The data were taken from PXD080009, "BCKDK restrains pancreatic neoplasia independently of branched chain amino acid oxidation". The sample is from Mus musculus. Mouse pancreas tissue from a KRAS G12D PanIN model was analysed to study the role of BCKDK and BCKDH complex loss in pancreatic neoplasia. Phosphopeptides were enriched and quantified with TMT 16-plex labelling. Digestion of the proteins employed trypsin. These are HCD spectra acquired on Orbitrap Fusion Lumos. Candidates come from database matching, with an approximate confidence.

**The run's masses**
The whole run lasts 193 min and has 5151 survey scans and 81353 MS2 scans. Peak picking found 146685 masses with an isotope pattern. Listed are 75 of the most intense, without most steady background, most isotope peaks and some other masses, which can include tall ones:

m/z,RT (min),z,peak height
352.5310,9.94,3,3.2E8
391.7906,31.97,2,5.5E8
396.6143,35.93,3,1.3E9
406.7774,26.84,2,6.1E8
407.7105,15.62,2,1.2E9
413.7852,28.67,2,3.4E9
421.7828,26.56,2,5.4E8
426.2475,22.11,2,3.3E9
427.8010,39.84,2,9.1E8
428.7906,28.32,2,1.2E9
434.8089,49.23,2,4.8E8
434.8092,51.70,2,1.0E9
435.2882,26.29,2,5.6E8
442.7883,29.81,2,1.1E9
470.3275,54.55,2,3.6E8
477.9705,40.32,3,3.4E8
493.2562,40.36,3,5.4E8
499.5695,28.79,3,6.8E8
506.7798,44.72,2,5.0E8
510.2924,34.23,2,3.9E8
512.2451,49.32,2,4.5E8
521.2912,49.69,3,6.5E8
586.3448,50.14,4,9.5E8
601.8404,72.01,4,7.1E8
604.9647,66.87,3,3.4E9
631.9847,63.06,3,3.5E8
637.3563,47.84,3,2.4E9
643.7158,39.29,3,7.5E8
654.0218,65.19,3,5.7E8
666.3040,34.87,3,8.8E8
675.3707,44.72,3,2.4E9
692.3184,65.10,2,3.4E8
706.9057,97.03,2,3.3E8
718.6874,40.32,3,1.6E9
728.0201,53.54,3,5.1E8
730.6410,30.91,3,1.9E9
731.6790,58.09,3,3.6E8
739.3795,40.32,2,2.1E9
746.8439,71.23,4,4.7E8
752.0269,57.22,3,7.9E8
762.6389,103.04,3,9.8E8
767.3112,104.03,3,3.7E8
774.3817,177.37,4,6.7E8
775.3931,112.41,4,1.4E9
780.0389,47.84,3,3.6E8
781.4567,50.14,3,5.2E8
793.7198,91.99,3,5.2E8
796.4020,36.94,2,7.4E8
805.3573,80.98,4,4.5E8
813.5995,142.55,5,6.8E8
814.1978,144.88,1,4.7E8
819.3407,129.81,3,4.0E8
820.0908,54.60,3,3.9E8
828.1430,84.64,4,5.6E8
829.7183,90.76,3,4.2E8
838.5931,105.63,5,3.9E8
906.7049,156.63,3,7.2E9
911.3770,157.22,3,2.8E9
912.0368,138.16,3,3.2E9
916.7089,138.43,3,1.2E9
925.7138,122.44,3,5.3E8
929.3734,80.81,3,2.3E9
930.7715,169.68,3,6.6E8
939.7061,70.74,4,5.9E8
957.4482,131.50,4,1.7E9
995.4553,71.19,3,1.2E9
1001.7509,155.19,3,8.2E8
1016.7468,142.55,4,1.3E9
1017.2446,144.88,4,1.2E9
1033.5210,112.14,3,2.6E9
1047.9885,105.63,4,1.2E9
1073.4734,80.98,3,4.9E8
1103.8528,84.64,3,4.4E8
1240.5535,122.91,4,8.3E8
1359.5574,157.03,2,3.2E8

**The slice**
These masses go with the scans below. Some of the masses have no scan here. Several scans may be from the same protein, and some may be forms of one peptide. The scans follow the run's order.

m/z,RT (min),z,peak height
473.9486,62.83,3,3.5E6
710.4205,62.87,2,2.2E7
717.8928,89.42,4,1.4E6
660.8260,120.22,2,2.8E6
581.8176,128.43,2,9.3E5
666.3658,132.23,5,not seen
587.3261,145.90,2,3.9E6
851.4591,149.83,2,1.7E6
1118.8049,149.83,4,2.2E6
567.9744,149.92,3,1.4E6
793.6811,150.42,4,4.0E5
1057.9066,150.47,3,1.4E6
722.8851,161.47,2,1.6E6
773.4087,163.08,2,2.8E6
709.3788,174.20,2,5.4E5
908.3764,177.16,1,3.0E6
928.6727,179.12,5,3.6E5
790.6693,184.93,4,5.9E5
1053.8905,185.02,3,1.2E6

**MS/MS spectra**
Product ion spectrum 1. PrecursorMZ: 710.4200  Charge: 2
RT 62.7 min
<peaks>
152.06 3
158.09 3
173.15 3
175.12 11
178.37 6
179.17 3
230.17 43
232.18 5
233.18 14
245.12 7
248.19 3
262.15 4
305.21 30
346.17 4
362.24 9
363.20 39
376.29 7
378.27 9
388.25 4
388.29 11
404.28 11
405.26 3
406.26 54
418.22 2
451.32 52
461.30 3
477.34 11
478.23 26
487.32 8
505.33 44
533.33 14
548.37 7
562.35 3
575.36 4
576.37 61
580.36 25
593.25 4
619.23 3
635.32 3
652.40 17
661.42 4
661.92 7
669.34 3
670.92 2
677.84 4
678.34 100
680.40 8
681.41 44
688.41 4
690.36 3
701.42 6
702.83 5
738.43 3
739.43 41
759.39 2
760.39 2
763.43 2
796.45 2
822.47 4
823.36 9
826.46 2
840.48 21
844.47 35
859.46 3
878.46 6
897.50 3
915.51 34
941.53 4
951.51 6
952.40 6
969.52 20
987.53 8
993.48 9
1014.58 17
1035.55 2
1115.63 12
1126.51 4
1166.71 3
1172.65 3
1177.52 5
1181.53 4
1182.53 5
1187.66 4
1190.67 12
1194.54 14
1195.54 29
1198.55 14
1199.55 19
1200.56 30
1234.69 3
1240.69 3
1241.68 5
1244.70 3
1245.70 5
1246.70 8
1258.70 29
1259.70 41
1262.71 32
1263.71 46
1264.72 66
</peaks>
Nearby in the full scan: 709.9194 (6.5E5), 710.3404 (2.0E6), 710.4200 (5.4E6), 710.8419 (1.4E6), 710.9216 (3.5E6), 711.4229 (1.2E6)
Assignments:
mz,ion
451.32,y1 +K(tmtpro)
580.36,y2 +E
681.41,y3 +T
844.47,y4 +Y
915.51,y5 +A
1014.58,y6 +V
406.26,b1 +(tmtpro)-T
505.33,b2 +V
576.37,b3 +A
739.43,b4 +Y
840.48,b5 +T
969.52,b6 +E
562.35,y2-H2O
826.46,y4-H2O
897.50,y5-H2O
487.32,b2-H2O
822.47,b5-H2O
951.51,b6-H2O
378.27,a1
477.34,a2
548.37,a3
941.53,a6
701.42,precursor-H2O++
305.21,whole tag
Rank 1: (tmtpro)-TVAYTEK(tmtpro), almost certain
Probably co-isolated: (tmtpro)-VEFM(ox)DDTSR, charge 2, m/z 710.34; its peaks: y1 175.12, y2 262.15, y3 363.20, y4 478.23, b2 533.33, y5 593.25, b3 680.40

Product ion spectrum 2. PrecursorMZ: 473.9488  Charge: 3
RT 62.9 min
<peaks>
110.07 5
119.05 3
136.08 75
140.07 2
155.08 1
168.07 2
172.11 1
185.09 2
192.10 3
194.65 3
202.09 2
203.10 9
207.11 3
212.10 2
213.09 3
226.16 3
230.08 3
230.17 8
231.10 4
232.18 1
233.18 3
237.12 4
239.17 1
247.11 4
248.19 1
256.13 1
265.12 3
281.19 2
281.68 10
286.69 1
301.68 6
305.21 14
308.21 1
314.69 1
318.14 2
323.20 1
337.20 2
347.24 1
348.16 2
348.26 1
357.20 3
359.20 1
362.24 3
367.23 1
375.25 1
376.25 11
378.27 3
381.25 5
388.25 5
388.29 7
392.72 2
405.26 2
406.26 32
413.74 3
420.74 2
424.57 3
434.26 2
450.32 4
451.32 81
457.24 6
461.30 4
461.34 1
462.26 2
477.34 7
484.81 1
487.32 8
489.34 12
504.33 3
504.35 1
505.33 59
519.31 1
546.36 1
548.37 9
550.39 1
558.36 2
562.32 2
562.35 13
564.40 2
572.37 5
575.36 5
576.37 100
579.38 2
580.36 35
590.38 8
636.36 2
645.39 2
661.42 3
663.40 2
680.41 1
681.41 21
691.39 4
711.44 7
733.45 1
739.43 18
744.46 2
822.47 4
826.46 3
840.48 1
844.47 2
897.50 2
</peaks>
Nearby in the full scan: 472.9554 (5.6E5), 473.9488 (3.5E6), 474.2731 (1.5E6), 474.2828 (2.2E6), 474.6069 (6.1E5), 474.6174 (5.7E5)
The same neutral mass as scan 1, in a different charge state and at about the same time. Recurring here: scan 1's b2, b3, b4, b5, y1, y2, y3 and y4.
Assignments:
mz,ion
451.32,y1 +K(tmtpro)
226.16,y1++
580.36,y2 +E
681.41,y3 +T
844.47,y4 +Y
406.26,b1 +(tmtpro)-T
505.33,b2 +V
576.37,b3 +A
739.43,b4 +Y
840.48,b5 +T
562.35,y2-H2O
281.68,y2-H2O++
663.40,y3-H2O
826.46,y4-H2O
413.74,y4-H2O++
897.50,y5-H2O
487.32,b2-H2O
558.36,b3-H2O
822.47,b5-H2O
378.27,a1
477.34,a2
548.37,a3
711.44,a4
203.10,TE-CO internal
213.09,TE-H2O internal
231.10,TE internal
237.12,YT-CO internal
247.11,YT-H2O internal
265.12,YT internal
136.08,imm(Y)
305.21,whole tag
Rank 1: (tmtpro)-TVAYTEK(tmtpro), almost certain

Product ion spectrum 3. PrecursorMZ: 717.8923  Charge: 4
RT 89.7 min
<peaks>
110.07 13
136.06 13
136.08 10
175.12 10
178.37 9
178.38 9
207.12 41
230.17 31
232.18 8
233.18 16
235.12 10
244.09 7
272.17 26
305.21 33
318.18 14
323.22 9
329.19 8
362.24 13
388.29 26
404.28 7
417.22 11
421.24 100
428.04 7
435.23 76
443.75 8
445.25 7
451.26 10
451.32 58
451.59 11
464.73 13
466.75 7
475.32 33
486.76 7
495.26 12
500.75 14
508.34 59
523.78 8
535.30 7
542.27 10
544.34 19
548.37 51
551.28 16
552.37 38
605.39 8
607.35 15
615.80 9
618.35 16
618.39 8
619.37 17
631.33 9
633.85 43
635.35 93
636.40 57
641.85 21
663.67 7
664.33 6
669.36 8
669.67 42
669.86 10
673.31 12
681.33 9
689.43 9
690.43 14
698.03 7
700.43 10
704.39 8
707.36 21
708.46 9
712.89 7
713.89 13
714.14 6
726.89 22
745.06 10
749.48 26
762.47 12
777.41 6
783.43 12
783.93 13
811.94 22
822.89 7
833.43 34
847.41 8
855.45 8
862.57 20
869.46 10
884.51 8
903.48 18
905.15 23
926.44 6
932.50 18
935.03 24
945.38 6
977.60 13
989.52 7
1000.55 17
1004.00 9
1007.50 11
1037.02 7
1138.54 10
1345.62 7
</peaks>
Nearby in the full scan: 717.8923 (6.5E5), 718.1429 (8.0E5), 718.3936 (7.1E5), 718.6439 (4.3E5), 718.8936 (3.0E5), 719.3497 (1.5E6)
Assignments:
mz,ion
451.32,y1 +K(tmtpro)
508.34,y2 +G
636.40,y3 +Q
749.48,y4 +I
862.57,y5 +L
977.60,y6 +D
762.47,y8++ +NK(tmtpro)
884.51,y10++ +ED
935.03,y11++ +T
1000.55,y12++ +M
362.24,b1 +(tmtpro)-G
475.32,b2 +L
635.35,b3 +C(cam)
869.46,b5 +PH
435.23,b5++
500.75,b6++ +M
551.28,b7++ +T
615.80,b8++ +E
1345.62,b9 +D
673.31,b9++
631.33,b11+++ +NK(tmtpro)
1004.00,b12++ +D
669.67,b12+++
707.36,b13+++ +L
745.06,b14+++ +I
618.39,y3-H2O
619.37,y3-NH3
542.27,b7-H2O++
607.35,a3
207.12,PH-CO internal
235.12,PH internal
777.41,DNK(tmtpro)D internal
110.07,imm(H)
305.21,whole tag
Rank 1: (tmtpro)-GLC(cam)PHMTEDNK(tmtpro)DLIQGK(tmtpro), almost certain

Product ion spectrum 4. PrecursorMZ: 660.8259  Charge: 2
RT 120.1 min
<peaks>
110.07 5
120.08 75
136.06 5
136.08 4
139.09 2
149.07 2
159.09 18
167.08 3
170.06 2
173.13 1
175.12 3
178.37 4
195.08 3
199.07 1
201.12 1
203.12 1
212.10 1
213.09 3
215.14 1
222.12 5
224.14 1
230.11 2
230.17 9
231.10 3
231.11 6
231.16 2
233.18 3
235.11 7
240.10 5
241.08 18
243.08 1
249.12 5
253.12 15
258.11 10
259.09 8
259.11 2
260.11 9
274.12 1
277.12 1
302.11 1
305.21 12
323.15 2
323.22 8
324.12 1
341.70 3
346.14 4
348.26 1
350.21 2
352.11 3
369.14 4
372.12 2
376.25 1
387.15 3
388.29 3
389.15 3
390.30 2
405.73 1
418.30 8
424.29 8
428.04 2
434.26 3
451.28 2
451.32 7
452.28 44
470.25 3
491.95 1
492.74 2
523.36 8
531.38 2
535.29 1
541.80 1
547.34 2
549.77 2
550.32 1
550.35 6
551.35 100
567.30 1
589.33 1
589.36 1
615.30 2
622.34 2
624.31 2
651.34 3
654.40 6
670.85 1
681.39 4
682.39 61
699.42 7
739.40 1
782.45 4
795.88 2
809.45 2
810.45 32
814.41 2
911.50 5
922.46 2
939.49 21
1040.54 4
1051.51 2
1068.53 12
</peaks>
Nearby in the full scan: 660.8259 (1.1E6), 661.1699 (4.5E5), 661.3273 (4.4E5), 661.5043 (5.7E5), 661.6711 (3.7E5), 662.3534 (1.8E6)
Assignments:
mz,ion
253.12,y2 +FS
452.28,b1 +(tmtpro)-F
551.35,b2 +V
682.39,b3 +M
810.45,b4 +Q
939.49,b5 +E
1068.53,b6 +E
235.11,y2-H2O
922.46,b5-NH3
1051.51,b6-NH3
424.29,a1
523.36,a2
654.40,a3
782.45,a4
911.50,a5
1040.54,a6
230.11,QE-CO internal
231.10,EE-CO internal
240.10,QE-H2O internal
241.08,EE-H2O internal
249.12,EF-CO internal
258.11,QE internal
259.09,EE internal
259.11,EF-H2O internal
260.11,MQ internal
277.12,EF internal
369.14,QEE-H2O internal
387.15,QEE internal
389.15,MQE internal
120.08,imm(F)
305.21,whole tag
Rank 1: (tmtpro)-FVMQEEFS, almost certain

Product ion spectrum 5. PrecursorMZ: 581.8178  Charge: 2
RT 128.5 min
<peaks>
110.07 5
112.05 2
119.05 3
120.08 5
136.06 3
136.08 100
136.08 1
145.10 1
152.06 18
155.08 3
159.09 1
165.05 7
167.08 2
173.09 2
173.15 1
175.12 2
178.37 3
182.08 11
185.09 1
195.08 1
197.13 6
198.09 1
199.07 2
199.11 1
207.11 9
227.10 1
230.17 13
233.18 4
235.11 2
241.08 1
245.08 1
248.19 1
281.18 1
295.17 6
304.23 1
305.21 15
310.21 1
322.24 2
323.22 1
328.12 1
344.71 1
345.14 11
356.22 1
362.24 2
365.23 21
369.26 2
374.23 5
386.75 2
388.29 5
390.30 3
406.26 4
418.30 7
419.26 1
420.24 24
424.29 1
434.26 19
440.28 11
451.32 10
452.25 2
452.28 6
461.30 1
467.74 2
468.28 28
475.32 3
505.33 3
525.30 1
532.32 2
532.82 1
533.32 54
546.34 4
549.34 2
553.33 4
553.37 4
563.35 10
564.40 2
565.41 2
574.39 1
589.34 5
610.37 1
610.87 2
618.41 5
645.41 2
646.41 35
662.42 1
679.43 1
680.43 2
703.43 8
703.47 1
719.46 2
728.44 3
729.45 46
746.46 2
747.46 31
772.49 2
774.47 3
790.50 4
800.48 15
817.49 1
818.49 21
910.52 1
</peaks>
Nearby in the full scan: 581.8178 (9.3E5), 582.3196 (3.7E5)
Assignments:
mz,ion
182.08,y1 +Y
345.14,y2 +Y
420.24,b1 +(tmtpro)-D
533.32,b2 +L
646.41,b3 +L
747.46,b4 +T
818.49,b5 +A
729.45,b4-H2O
800.48,b5-H2O
505.33,a2
618.41,a3
719.46,a4
790.50,a5
145.10,TA-CO internal
155.08,TA-H2O internal
173.09,TA internal
207.11,AY-CO internal
235.11,AY internal
136.08,imm(Y)
305.21,whole tag
Rank 1: (tmtpro)-DLLTAYY, almost certain

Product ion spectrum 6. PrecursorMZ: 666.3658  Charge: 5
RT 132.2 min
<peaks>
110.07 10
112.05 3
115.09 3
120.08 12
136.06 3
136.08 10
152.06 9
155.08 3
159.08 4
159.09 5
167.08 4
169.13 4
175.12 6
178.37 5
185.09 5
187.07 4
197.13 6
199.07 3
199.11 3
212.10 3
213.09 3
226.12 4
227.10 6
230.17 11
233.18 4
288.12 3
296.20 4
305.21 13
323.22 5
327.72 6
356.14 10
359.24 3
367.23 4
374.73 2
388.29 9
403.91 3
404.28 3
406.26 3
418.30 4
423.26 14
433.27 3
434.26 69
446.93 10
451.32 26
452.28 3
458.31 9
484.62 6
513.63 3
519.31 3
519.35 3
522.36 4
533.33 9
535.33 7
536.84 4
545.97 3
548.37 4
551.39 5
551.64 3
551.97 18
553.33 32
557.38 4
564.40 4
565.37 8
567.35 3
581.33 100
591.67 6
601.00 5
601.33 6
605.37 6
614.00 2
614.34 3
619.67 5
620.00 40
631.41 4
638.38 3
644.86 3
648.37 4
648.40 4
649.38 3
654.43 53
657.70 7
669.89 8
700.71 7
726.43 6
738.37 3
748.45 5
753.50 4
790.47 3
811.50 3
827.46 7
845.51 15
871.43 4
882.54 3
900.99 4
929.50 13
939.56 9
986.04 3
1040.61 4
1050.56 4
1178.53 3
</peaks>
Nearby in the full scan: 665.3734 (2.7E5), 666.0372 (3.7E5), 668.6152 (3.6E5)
Assignments:
mz,ion
175.12,y1 +R
359.24,y3 +AI
458.31,y4 +V
557.38,y5 +V
654.43,y6 +P
327.72,y6++
753.50,y7 +V
882.54,y8 +E
939.56,y9 +G
1040.61,y10 +T
536.84,b4++
605.37,b5++ +H
403.91,b5+++
669.89,b6++ +E
446.93,b6+++
726.43,b7++ +L
484.62,b7+++
513.63,b8+++ +S
827.46,b9++ +D
551.97,b9+++
900.99,b10++ +F
601.00,b10+++
929.50,b11++ +G
620.00,b11+++
986.04,b12++ +L
657.70,b12+++
1050.56,b13++ +E
700.71,b13+++
288.12,TGE internal
296.20,VPV internal
367.23,PVVA internal
110.07,imm(H)
120.08,imm(F)
305.21,whole tag
601.33,b10+++ M+1
Rank 1: (tmtpro)-K(tmtpro)TFSHELSDFGLESTTGEVPVVAIR, almost certain

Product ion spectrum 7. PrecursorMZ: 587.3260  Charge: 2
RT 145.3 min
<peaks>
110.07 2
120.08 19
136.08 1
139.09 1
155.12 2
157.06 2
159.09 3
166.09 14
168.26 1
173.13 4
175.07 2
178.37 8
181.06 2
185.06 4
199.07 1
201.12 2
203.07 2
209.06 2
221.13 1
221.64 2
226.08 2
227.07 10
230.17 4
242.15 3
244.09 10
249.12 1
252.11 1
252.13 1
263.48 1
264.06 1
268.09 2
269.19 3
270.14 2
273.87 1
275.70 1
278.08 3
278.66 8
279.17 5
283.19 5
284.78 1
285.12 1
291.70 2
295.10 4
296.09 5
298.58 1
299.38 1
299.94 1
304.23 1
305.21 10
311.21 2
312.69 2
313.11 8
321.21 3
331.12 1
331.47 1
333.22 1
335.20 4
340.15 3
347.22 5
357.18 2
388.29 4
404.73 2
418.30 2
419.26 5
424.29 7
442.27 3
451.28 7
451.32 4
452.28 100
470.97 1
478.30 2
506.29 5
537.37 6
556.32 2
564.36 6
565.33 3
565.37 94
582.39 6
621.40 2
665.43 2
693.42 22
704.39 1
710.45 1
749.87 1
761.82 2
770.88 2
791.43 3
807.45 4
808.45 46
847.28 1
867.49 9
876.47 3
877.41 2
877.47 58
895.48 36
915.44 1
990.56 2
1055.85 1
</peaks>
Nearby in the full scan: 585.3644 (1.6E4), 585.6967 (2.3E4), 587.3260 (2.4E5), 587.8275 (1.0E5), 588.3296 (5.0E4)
Assignments:
mz,ion
166.09,y1 +F
279.17,y2 +I
452.28,b1 +(tmtpro)-F
565.37,b2 +I
693.42,b3 +Q
808.45,b4 +D
895.48,b5 +S
791.43,b4-NH3
877.47,b5-H2O
990.56,b6-H2O
424.29,a1
537.37,a2
665.43,a3
867.49,a5
173.13,SI-CO internal
175.07,DS-CO internal
185.06,DS-H2O internal
201.12,SI internal
203.07,DS internal
242.15,IQ internal
244.09,QD internal
313.11,QDS-H2O internal
331.12,QDS internal
357.18,IQD internal
120.08,imm(F)
305.21,whole tag
Rank 1: (tmtpro)-FIQDSIF, almost certain

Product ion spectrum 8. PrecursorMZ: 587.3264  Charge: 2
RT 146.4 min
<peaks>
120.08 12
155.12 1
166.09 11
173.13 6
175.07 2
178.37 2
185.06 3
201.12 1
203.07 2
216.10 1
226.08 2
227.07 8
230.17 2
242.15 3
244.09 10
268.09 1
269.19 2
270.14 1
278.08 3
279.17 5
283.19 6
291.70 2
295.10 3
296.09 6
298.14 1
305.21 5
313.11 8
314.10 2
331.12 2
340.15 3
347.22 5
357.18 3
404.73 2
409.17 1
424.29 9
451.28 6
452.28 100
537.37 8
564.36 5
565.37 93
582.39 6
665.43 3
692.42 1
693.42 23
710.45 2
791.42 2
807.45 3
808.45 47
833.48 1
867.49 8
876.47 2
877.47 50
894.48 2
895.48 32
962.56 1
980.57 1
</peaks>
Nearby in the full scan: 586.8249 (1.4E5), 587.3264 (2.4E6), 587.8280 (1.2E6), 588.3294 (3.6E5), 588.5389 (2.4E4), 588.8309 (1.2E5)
The same precursor as scan 7. Shared peaks include scan 7's b1, b2, b3, b4, b5, y1 and y2.
Assignments:
mz,ion
166.09,y1 +F
279.17,y2 +I
452.28,b1 +(tmtpro)-F
565.37,b2 +I
693.42,b3 +Q
808.45,b4 +D
895.48,b5 +S
791.42,b4-NH3
877.47,b5-H2O
424.29,a1
537.37,a2
665.43,a3
867.49,a5
173.13,SI-CO internal
175.07,DS-CO internal
185.06,DS-H2O internal
201.12,SI internal
203.07,DS internal
216.10,QD-CO internal
242.15,IQ internal
244.09,QD internal
313.11,QDS-H2O internal
331.12,QDS internal
357.18,IQD internal
120.08,imm(F)
305.21,whole tag
Rank 1: (tmtpro)-FIQDSIF, almost certain

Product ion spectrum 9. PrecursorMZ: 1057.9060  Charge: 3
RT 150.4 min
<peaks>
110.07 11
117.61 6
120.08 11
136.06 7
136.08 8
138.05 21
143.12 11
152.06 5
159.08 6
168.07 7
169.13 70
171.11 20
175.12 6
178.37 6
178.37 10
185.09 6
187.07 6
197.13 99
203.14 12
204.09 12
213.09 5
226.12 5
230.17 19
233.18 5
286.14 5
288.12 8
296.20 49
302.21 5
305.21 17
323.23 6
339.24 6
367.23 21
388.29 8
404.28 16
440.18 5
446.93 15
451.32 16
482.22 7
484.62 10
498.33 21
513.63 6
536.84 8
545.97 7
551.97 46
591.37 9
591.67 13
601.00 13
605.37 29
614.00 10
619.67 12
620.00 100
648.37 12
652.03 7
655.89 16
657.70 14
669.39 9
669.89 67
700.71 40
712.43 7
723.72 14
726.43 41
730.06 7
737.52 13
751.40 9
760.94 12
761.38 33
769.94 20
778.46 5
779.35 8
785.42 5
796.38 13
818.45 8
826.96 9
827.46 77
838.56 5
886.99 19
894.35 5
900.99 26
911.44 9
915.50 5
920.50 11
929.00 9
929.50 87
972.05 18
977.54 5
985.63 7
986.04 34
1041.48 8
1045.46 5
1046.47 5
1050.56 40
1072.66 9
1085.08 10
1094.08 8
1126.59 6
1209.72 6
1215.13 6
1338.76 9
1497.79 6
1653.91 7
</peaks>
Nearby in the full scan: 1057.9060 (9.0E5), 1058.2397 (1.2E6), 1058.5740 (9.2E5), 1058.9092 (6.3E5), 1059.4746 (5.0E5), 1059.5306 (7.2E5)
Relative to scan 6, the neutral mass is about 156.10 Da lighter. Recurring here: that scan's b4++, b5++, b6++, b9++, b10++, b11++, b12++ and b13++. Shifted by that mass: scan 6's y3 to 203.14 (y2 here), y4 to 302.21 (y3 here), y6 to 498.33 (y5 here).
Assignments:
mz,ion
203.14,y2 +AI
302.21,y3 +V
498.33,y5 +PV
737.52,b1 +(tmtpro)-K(tmtpro)
838.56,b2 +T
985.63,b3 +F
1072.66,b4 +S
536.84,b4++
1209.72,b5 +H
605.37,b5++
1338.76,b6 +E
669.89,b6++
769.94,b8++ +LS
1653.91,b9 +D
827.46,b9++
900.99,b10++ +F
929.50,b11++ +G
986.04,b12++ +L
1050.56,b13++ +E
1094.08,b14++ +S
760.94,b8-H2O++
818.45,b9-H2O++
920.50,b11-H2O++
1085.08,b14-H2O++
1215.13,b17-NH3++
286.14,GEV internal
288.12,TGE internal
296.20,VPV internal
367.23,PVVA internal
110.07,imm(H)
120.08,imm(F)
305.21,whole tag
Rank 1: (tmtpro)-K(tmtpro)TFSHELSDFGLESTTGEVPVVAI, almost certain

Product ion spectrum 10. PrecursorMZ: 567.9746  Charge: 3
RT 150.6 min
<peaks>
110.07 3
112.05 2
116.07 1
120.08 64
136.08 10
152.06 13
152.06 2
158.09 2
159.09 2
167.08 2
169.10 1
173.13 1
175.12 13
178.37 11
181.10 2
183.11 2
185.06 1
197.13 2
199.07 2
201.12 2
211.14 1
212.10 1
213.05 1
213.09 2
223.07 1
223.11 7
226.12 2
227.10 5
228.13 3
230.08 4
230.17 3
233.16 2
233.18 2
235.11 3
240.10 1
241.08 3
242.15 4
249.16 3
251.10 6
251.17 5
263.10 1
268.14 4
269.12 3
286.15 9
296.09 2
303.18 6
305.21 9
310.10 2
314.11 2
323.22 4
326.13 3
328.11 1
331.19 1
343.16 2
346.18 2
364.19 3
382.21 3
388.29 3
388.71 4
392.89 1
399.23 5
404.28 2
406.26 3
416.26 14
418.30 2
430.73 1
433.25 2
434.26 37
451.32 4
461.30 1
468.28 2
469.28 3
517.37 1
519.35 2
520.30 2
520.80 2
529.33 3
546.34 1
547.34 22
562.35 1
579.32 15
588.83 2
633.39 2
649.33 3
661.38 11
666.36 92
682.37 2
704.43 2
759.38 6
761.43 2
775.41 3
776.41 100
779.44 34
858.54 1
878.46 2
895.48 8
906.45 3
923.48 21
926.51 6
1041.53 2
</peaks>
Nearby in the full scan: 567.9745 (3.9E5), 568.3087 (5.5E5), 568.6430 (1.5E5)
Assignments:
mz,ion
175.12,y1 +R
303.18,y2 +Q
416.26,y3 +L
579.32,y4 +Y
666.36,y5 +S
779.44,y6 +I
926.51,y7 +F
1041.53,y8 +D
434.26,b1 +(tmtpro)-E
547.34,b2 +L
661.38,b3 +N
776.41,b4 +D
923.48,b5 +F
158.09,y1-NH3
286.15,y2-NH3
399.23,y3-NH3
649.33,y5-NH3
761.43,y6-H2O
529.33,b2-H2O
759.38,b4-NH3
906.45,b5-NH3
406.26,a1
519.35,a2
633.39,a3
895.48,a5
173.13,IS-CO internal
183.11,IS-H2O internal
201.12,IS internal
223.11,SY-CO internal
228.13,LN internal
230.08,ND internal
235.11,DF-CO internal
242.15,LQ internal
251.10,SY internal
263.10,DF internal
343.16,LND internal
346.18,ISY-H2O internal
364.19,ISY internal
120.08,imm(F)
136.08,imm(Y)
305.21,whole tag
Rank 1: (tmtpro)-ELNDFISYLQR, almost certain

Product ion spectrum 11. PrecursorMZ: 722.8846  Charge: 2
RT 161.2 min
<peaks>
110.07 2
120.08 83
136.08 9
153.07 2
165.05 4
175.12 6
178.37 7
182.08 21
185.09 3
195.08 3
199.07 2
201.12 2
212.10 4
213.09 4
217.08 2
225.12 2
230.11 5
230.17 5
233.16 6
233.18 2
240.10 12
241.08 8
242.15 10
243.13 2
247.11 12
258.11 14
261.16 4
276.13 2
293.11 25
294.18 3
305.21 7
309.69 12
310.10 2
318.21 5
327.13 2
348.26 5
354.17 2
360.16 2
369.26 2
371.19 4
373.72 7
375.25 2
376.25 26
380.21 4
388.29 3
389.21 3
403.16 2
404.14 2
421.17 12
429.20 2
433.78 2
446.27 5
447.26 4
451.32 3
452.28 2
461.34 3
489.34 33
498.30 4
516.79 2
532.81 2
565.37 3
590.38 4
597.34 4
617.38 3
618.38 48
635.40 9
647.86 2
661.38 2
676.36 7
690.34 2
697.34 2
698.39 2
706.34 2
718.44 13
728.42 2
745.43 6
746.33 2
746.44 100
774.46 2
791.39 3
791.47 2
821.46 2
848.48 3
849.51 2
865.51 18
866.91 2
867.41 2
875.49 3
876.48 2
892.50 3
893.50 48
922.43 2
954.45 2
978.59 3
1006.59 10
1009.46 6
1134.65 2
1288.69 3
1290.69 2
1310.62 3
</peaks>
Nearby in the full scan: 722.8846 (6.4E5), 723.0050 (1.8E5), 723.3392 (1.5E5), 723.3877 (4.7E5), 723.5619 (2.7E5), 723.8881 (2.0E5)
Assignments:
mz,ion
182.08,y1 +Y
376.25,b1 +(tmtpro)-A
489.34,b2 +L
618.38,b3 +E
746.44,b4 +Q
893.50,b5 +F
1006.59,b6 +L
1134.65,b7 +Q
293.11,y2-H2O
421.17,y3-H2O
728.42,b4-H2O
875.49,b5-H2O
876.48,b5-NH3
348.26,a1
461.34,a2
590.38,a3
718.44,a4
865.51,a5
978.59,a6
225.12,LE-H2O internal
230.11,EQ-CO internal
233.16,FL-CO internal
240.10,EQ-H2O internal
242.15,LQ internal
243.13,LE internal
258.11,EQ internal
261.16,FL internal
276.13,QF internal
371.19,LEQ internal
389.21,QFL internal
120.08,imm(F)
136.08,imm(Y)
305.21,whole tag
Rank 1: (tmtpro)-ALEQFLQEY, almost certain

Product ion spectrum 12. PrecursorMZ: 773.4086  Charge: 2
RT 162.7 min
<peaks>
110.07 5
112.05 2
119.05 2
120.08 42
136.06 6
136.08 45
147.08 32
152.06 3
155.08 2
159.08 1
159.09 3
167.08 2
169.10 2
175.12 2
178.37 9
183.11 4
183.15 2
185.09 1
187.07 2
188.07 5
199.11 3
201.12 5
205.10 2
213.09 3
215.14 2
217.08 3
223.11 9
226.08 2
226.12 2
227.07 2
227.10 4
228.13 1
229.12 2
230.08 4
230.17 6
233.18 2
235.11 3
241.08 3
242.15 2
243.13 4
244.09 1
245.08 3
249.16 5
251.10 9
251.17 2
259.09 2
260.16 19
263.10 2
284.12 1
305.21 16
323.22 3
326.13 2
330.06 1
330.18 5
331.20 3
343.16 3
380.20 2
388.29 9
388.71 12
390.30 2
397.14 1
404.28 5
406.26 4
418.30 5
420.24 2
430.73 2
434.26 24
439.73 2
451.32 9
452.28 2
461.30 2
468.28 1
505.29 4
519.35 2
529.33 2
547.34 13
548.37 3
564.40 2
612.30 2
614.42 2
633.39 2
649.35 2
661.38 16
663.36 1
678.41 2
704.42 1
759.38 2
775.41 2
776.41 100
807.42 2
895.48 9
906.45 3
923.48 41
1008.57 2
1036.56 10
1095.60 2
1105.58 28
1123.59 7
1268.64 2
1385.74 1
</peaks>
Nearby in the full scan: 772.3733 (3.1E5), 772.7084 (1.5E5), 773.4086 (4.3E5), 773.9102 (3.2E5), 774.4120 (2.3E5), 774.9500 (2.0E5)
Relative to scan 10, the neutral mass is about 156.10 Da lighter. Shared peaks include that scan's b1, b2, b3, b4 and b5. Shifted by that mass: scan 10's y2 to 147.08 (y1 here), y3 to 260.16 (y2 here).
Assignments:
mz,ion
147.08,y1 +Q
260.16,y2 +L
434.26,b1 +(tmtpro)-E
547.34,b2 +L
661.38,b3 +N
776.41,b4 +D
923.48,b5 +F
1036.56,b6 +I
1123.59,b7 +S
242.15,y2-H2O
243.13,y2-NH3
529.33,b2-H2O
759.38,b4-NH3
906.45,b5-NH3
1105.58,b7-H2O
1268.64,b8-H2O
406.26,a1
519.35,a2
633.39,a3
895.48,a5
1008.57,a6
1095.60,a7
183.11,IS-H2O internal
201.12,IS internal
223.11,SY-CO internal
228.13,LN internal
230.08,ND internal
235.11,DF-CO internal
251.10,SY internal
263.10,DF internal
343.16,LND internal
120.08,imm(F)
136.08,imm(Y)
305.21,whole tag
Rank 1: (tmtpro)-ELNDFISYLQ, almost certain

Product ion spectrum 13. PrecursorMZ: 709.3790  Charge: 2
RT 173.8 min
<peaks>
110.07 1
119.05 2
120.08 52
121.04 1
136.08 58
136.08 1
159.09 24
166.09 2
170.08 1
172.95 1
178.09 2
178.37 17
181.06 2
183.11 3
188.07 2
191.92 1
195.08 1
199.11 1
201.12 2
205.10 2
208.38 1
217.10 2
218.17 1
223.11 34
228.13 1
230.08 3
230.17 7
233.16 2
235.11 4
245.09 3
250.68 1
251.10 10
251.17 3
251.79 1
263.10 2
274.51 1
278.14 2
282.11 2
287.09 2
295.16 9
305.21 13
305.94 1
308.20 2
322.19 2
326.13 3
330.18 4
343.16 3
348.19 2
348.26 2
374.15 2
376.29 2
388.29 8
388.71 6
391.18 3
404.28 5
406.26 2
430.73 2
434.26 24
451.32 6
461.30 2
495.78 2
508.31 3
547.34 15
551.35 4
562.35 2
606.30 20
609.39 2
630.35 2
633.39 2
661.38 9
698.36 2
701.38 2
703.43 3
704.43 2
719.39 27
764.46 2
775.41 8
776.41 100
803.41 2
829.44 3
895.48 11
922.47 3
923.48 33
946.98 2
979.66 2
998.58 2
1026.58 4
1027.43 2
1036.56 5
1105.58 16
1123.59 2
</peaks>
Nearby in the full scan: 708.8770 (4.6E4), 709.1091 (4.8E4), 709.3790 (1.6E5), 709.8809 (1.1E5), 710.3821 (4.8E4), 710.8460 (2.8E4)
Compared with scan 12, the neutral mass is about 128.06 Da lighter. The peaks in common include scan 12's b1, b2, b3, b4, b5, b6 and b7.
Assignments:
mz,ion
295.16,y2 +YL
434.26,b1 +(tmtpro)-E
547.34,b2 +L
661.38,b3 +N
776.41,b4 +D
923.48,b5 +F
1036.56,b6 +I
1123.59,b7 +S
1105.58,b7-H2O
406.26,a1
633.39,a3
895.48,a5
183.11,IS-H2O internal
201.12,IS internal
223.11,SY-CO internal
228.13,LN internal
230.08,ND internal
235.11,DF-CO internal
251.10,SY internal
263.10,DF internal
330.18,FIS-H2O internal
343.16,LND internal
348.19,FIS internal
120.08,imm(F)
136.08,imm(Y)
305.21,whole tag
Rank 1: (tmtpro)-ELNDFISYL, almost certain

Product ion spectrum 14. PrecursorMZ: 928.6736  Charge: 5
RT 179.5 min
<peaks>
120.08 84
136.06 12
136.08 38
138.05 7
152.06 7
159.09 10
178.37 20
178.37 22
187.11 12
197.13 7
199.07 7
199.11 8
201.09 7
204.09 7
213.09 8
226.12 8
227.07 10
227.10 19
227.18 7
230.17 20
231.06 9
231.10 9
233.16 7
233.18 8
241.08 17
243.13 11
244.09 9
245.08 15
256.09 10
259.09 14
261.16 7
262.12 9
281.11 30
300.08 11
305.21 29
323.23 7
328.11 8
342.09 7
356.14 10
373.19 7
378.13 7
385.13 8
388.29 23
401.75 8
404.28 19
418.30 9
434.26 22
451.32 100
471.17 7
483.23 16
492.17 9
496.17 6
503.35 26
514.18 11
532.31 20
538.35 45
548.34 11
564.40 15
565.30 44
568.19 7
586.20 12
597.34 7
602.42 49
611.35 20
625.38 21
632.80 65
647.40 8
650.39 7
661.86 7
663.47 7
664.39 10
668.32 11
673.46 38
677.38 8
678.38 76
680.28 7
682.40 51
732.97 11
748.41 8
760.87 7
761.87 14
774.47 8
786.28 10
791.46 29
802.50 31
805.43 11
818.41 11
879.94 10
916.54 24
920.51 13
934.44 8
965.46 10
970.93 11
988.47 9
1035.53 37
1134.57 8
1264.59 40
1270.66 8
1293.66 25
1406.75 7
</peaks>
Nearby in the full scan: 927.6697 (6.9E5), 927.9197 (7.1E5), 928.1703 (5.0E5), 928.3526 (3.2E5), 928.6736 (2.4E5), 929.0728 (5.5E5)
Assignments:
mz,ion
451.32,y1 +K(tmtpro)
611.35,y2 +C(cam)
748.41,y3 +H
805.43,y4 +G
965.46,y5 +C(cam)
483.23,y5++
1264.59,y7 +P(ox)W
632.80,y7++
668.32,y8++ +A
404.28,b1 +(tmtpro)-V
503.35,b2 +V
602.42,b3 +V
673.46,b4 +A
802.50,b5 +E
916.54,b6 +N
1293.66,b9 +FDD
1406.75,b10 +I
1270.66,b17++
378.13,FDD internal
492.17,NFDD internal
647.40,K(tmtpro)DV internal
677.38,EDK(tmtpro) internal
120.08,imm(F)
136.08,imm(Y)
159.09,imm(W)
305.21,whole tag
Rank 1: (tmtpro)-VVVAENFDDIVNEEDK(tmtpro)DVLIEFYAP(ox)WC(cam)GHC(cam)K(tmtpro), more likely than not

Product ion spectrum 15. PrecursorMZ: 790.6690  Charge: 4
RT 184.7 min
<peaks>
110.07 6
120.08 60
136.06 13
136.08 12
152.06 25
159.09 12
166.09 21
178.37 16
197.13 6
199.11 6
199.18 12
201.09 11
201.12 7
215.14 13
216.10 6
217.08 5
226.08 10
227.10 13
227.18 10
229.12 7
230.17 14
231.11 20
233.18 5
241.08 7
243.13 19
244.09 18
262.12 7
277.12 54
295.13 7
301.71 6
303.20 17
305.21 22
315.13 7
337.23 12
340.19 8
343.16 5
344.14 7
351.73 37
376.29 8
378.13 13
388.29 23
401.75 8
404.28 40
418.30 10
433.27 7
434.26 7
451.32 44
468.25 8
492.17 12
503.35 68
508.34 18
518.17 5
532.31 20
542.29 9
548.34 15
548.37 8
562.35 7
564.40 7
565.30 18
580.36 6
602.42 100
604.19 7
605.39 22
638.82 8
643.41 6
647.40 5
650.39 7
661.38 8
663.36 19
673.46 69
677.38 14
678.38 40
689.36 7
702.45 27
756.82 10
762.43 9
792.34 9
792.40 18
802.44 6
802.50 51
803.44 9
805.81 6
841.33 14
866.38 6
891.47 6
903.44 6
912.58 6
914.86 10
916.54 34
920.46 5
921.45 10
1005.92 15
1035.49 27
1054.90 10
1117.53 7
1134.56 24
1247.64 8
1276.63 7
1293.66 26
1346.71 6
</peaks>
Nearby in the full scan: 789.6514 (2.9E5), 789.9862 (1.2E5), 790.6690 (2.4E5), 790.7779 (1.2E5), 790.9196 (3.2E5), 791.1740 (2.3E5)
Assignments:
mz,ion
166.09,y1 +F
295.13,y2 +E
404.28,b1 +(tmtpro)-V
503.35,b2 +V
602.42,b3 +V
673.46,b4 +A
802.50,b5 +E
916.54,b6 +N
1293.66,b9 +FDD
277.12,y2-H2O
1276.63,b9-NH3
376.29,a1
315.13,AEN internal
343.16,VNE internal
344.14,DDI internal
378.13,FDD internal
492.17,NFDD internal
647.40,K(tmtpro)DV internal
663.36,DK(tmtpro)D internal
677.38,EDK(tmtpro) internal
762.43,DK(tmtpro)DV internal
792.40,EDK(tmtpro)D internal
120.08,imm(F)
305.21,whole tag
Rank 1: (tmtpro)-VVVAENFDDIVNEEDK(tmtpro)DVLIEF, highly likely

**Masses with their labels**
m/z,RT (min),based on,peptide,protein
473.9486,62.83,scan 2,(tmtpro)-TVAYTEK(tmtpro),Pdia3
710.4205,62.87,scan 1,(tmtpro)-TVAYTEK(tmtpro),Pdia3
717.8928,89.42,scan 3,(tmtpro)-GLC(cam)PHMTEDNK(tmtpro)DLIQGK(tmtpro),Pdia3
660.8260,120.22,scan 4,(tmtpro)-FVMQEEFS,Pdia3
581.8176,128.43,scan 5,(tmtpro)-DLLTAYY,Pdia3
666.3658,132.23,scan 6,(tmtpro)-K(tmtpro)TFSHELSDFGLESTTGEVPVVAIR,Pdia3
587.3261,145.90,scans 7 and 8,(tmtpro)-FIQDSIF,Pdia3
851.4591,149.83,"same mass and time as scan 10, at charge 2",(tmtpro)-ELNDFISYLQR,Pdia3
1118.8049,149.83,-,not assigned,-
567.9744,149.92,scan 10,(tmtpro)-ELNDFISYLQR,Pdia3
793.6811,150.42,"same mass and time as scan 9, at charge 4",(tmtpro)-K(tmtpro)TFSHELSDFGLESTTGEVPVVAI,Pdia3
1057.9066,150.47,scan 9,(tmtpro)-K(tmtpro)TFSHELSDFGLESTTGEVPVVAI,Pdia3
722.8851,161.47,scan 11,(tmtpro)-ALEQFLQEY,Pdia3
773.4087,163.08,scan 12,(tmtpro)-ELNDFISYLQ,Pdia3
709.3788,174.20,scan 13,(tmtpro)-ELNDFISYL,Pdia3
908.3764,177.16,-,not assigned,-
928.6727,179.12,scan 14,(tmtpro)-VVVAENFDDIVNEEDK(tmtpro)DVLIEFYAP(ox)WC(cam)GHC(cam)K(tmtpro) (uncertain),"Pdia3, if the peptide is right"
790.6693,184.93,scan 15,(tmtpro)-VVVAENFDDIVNEEDK(tmtpro)DVLIEF,Pdia3
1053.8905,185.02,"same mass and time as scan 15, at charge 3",(tmtpro)-VVVAENFDDIVNEEDK(tmtpro)DVLIEF,Pdia3

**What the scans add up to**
- Scans 1, 2, 3, 4, 5, 6, 7, 8, 9, 10, 11, 12, 13 and 15: 12 peptides of Protein disulfide-isomerase A3 (Pdia3, P27773). These scans cover residues 219-225, 235-265, 305-329, 336-343, 348-356, 380-401 and 472-482 of its 505 residues. Scan 14 may belong here too.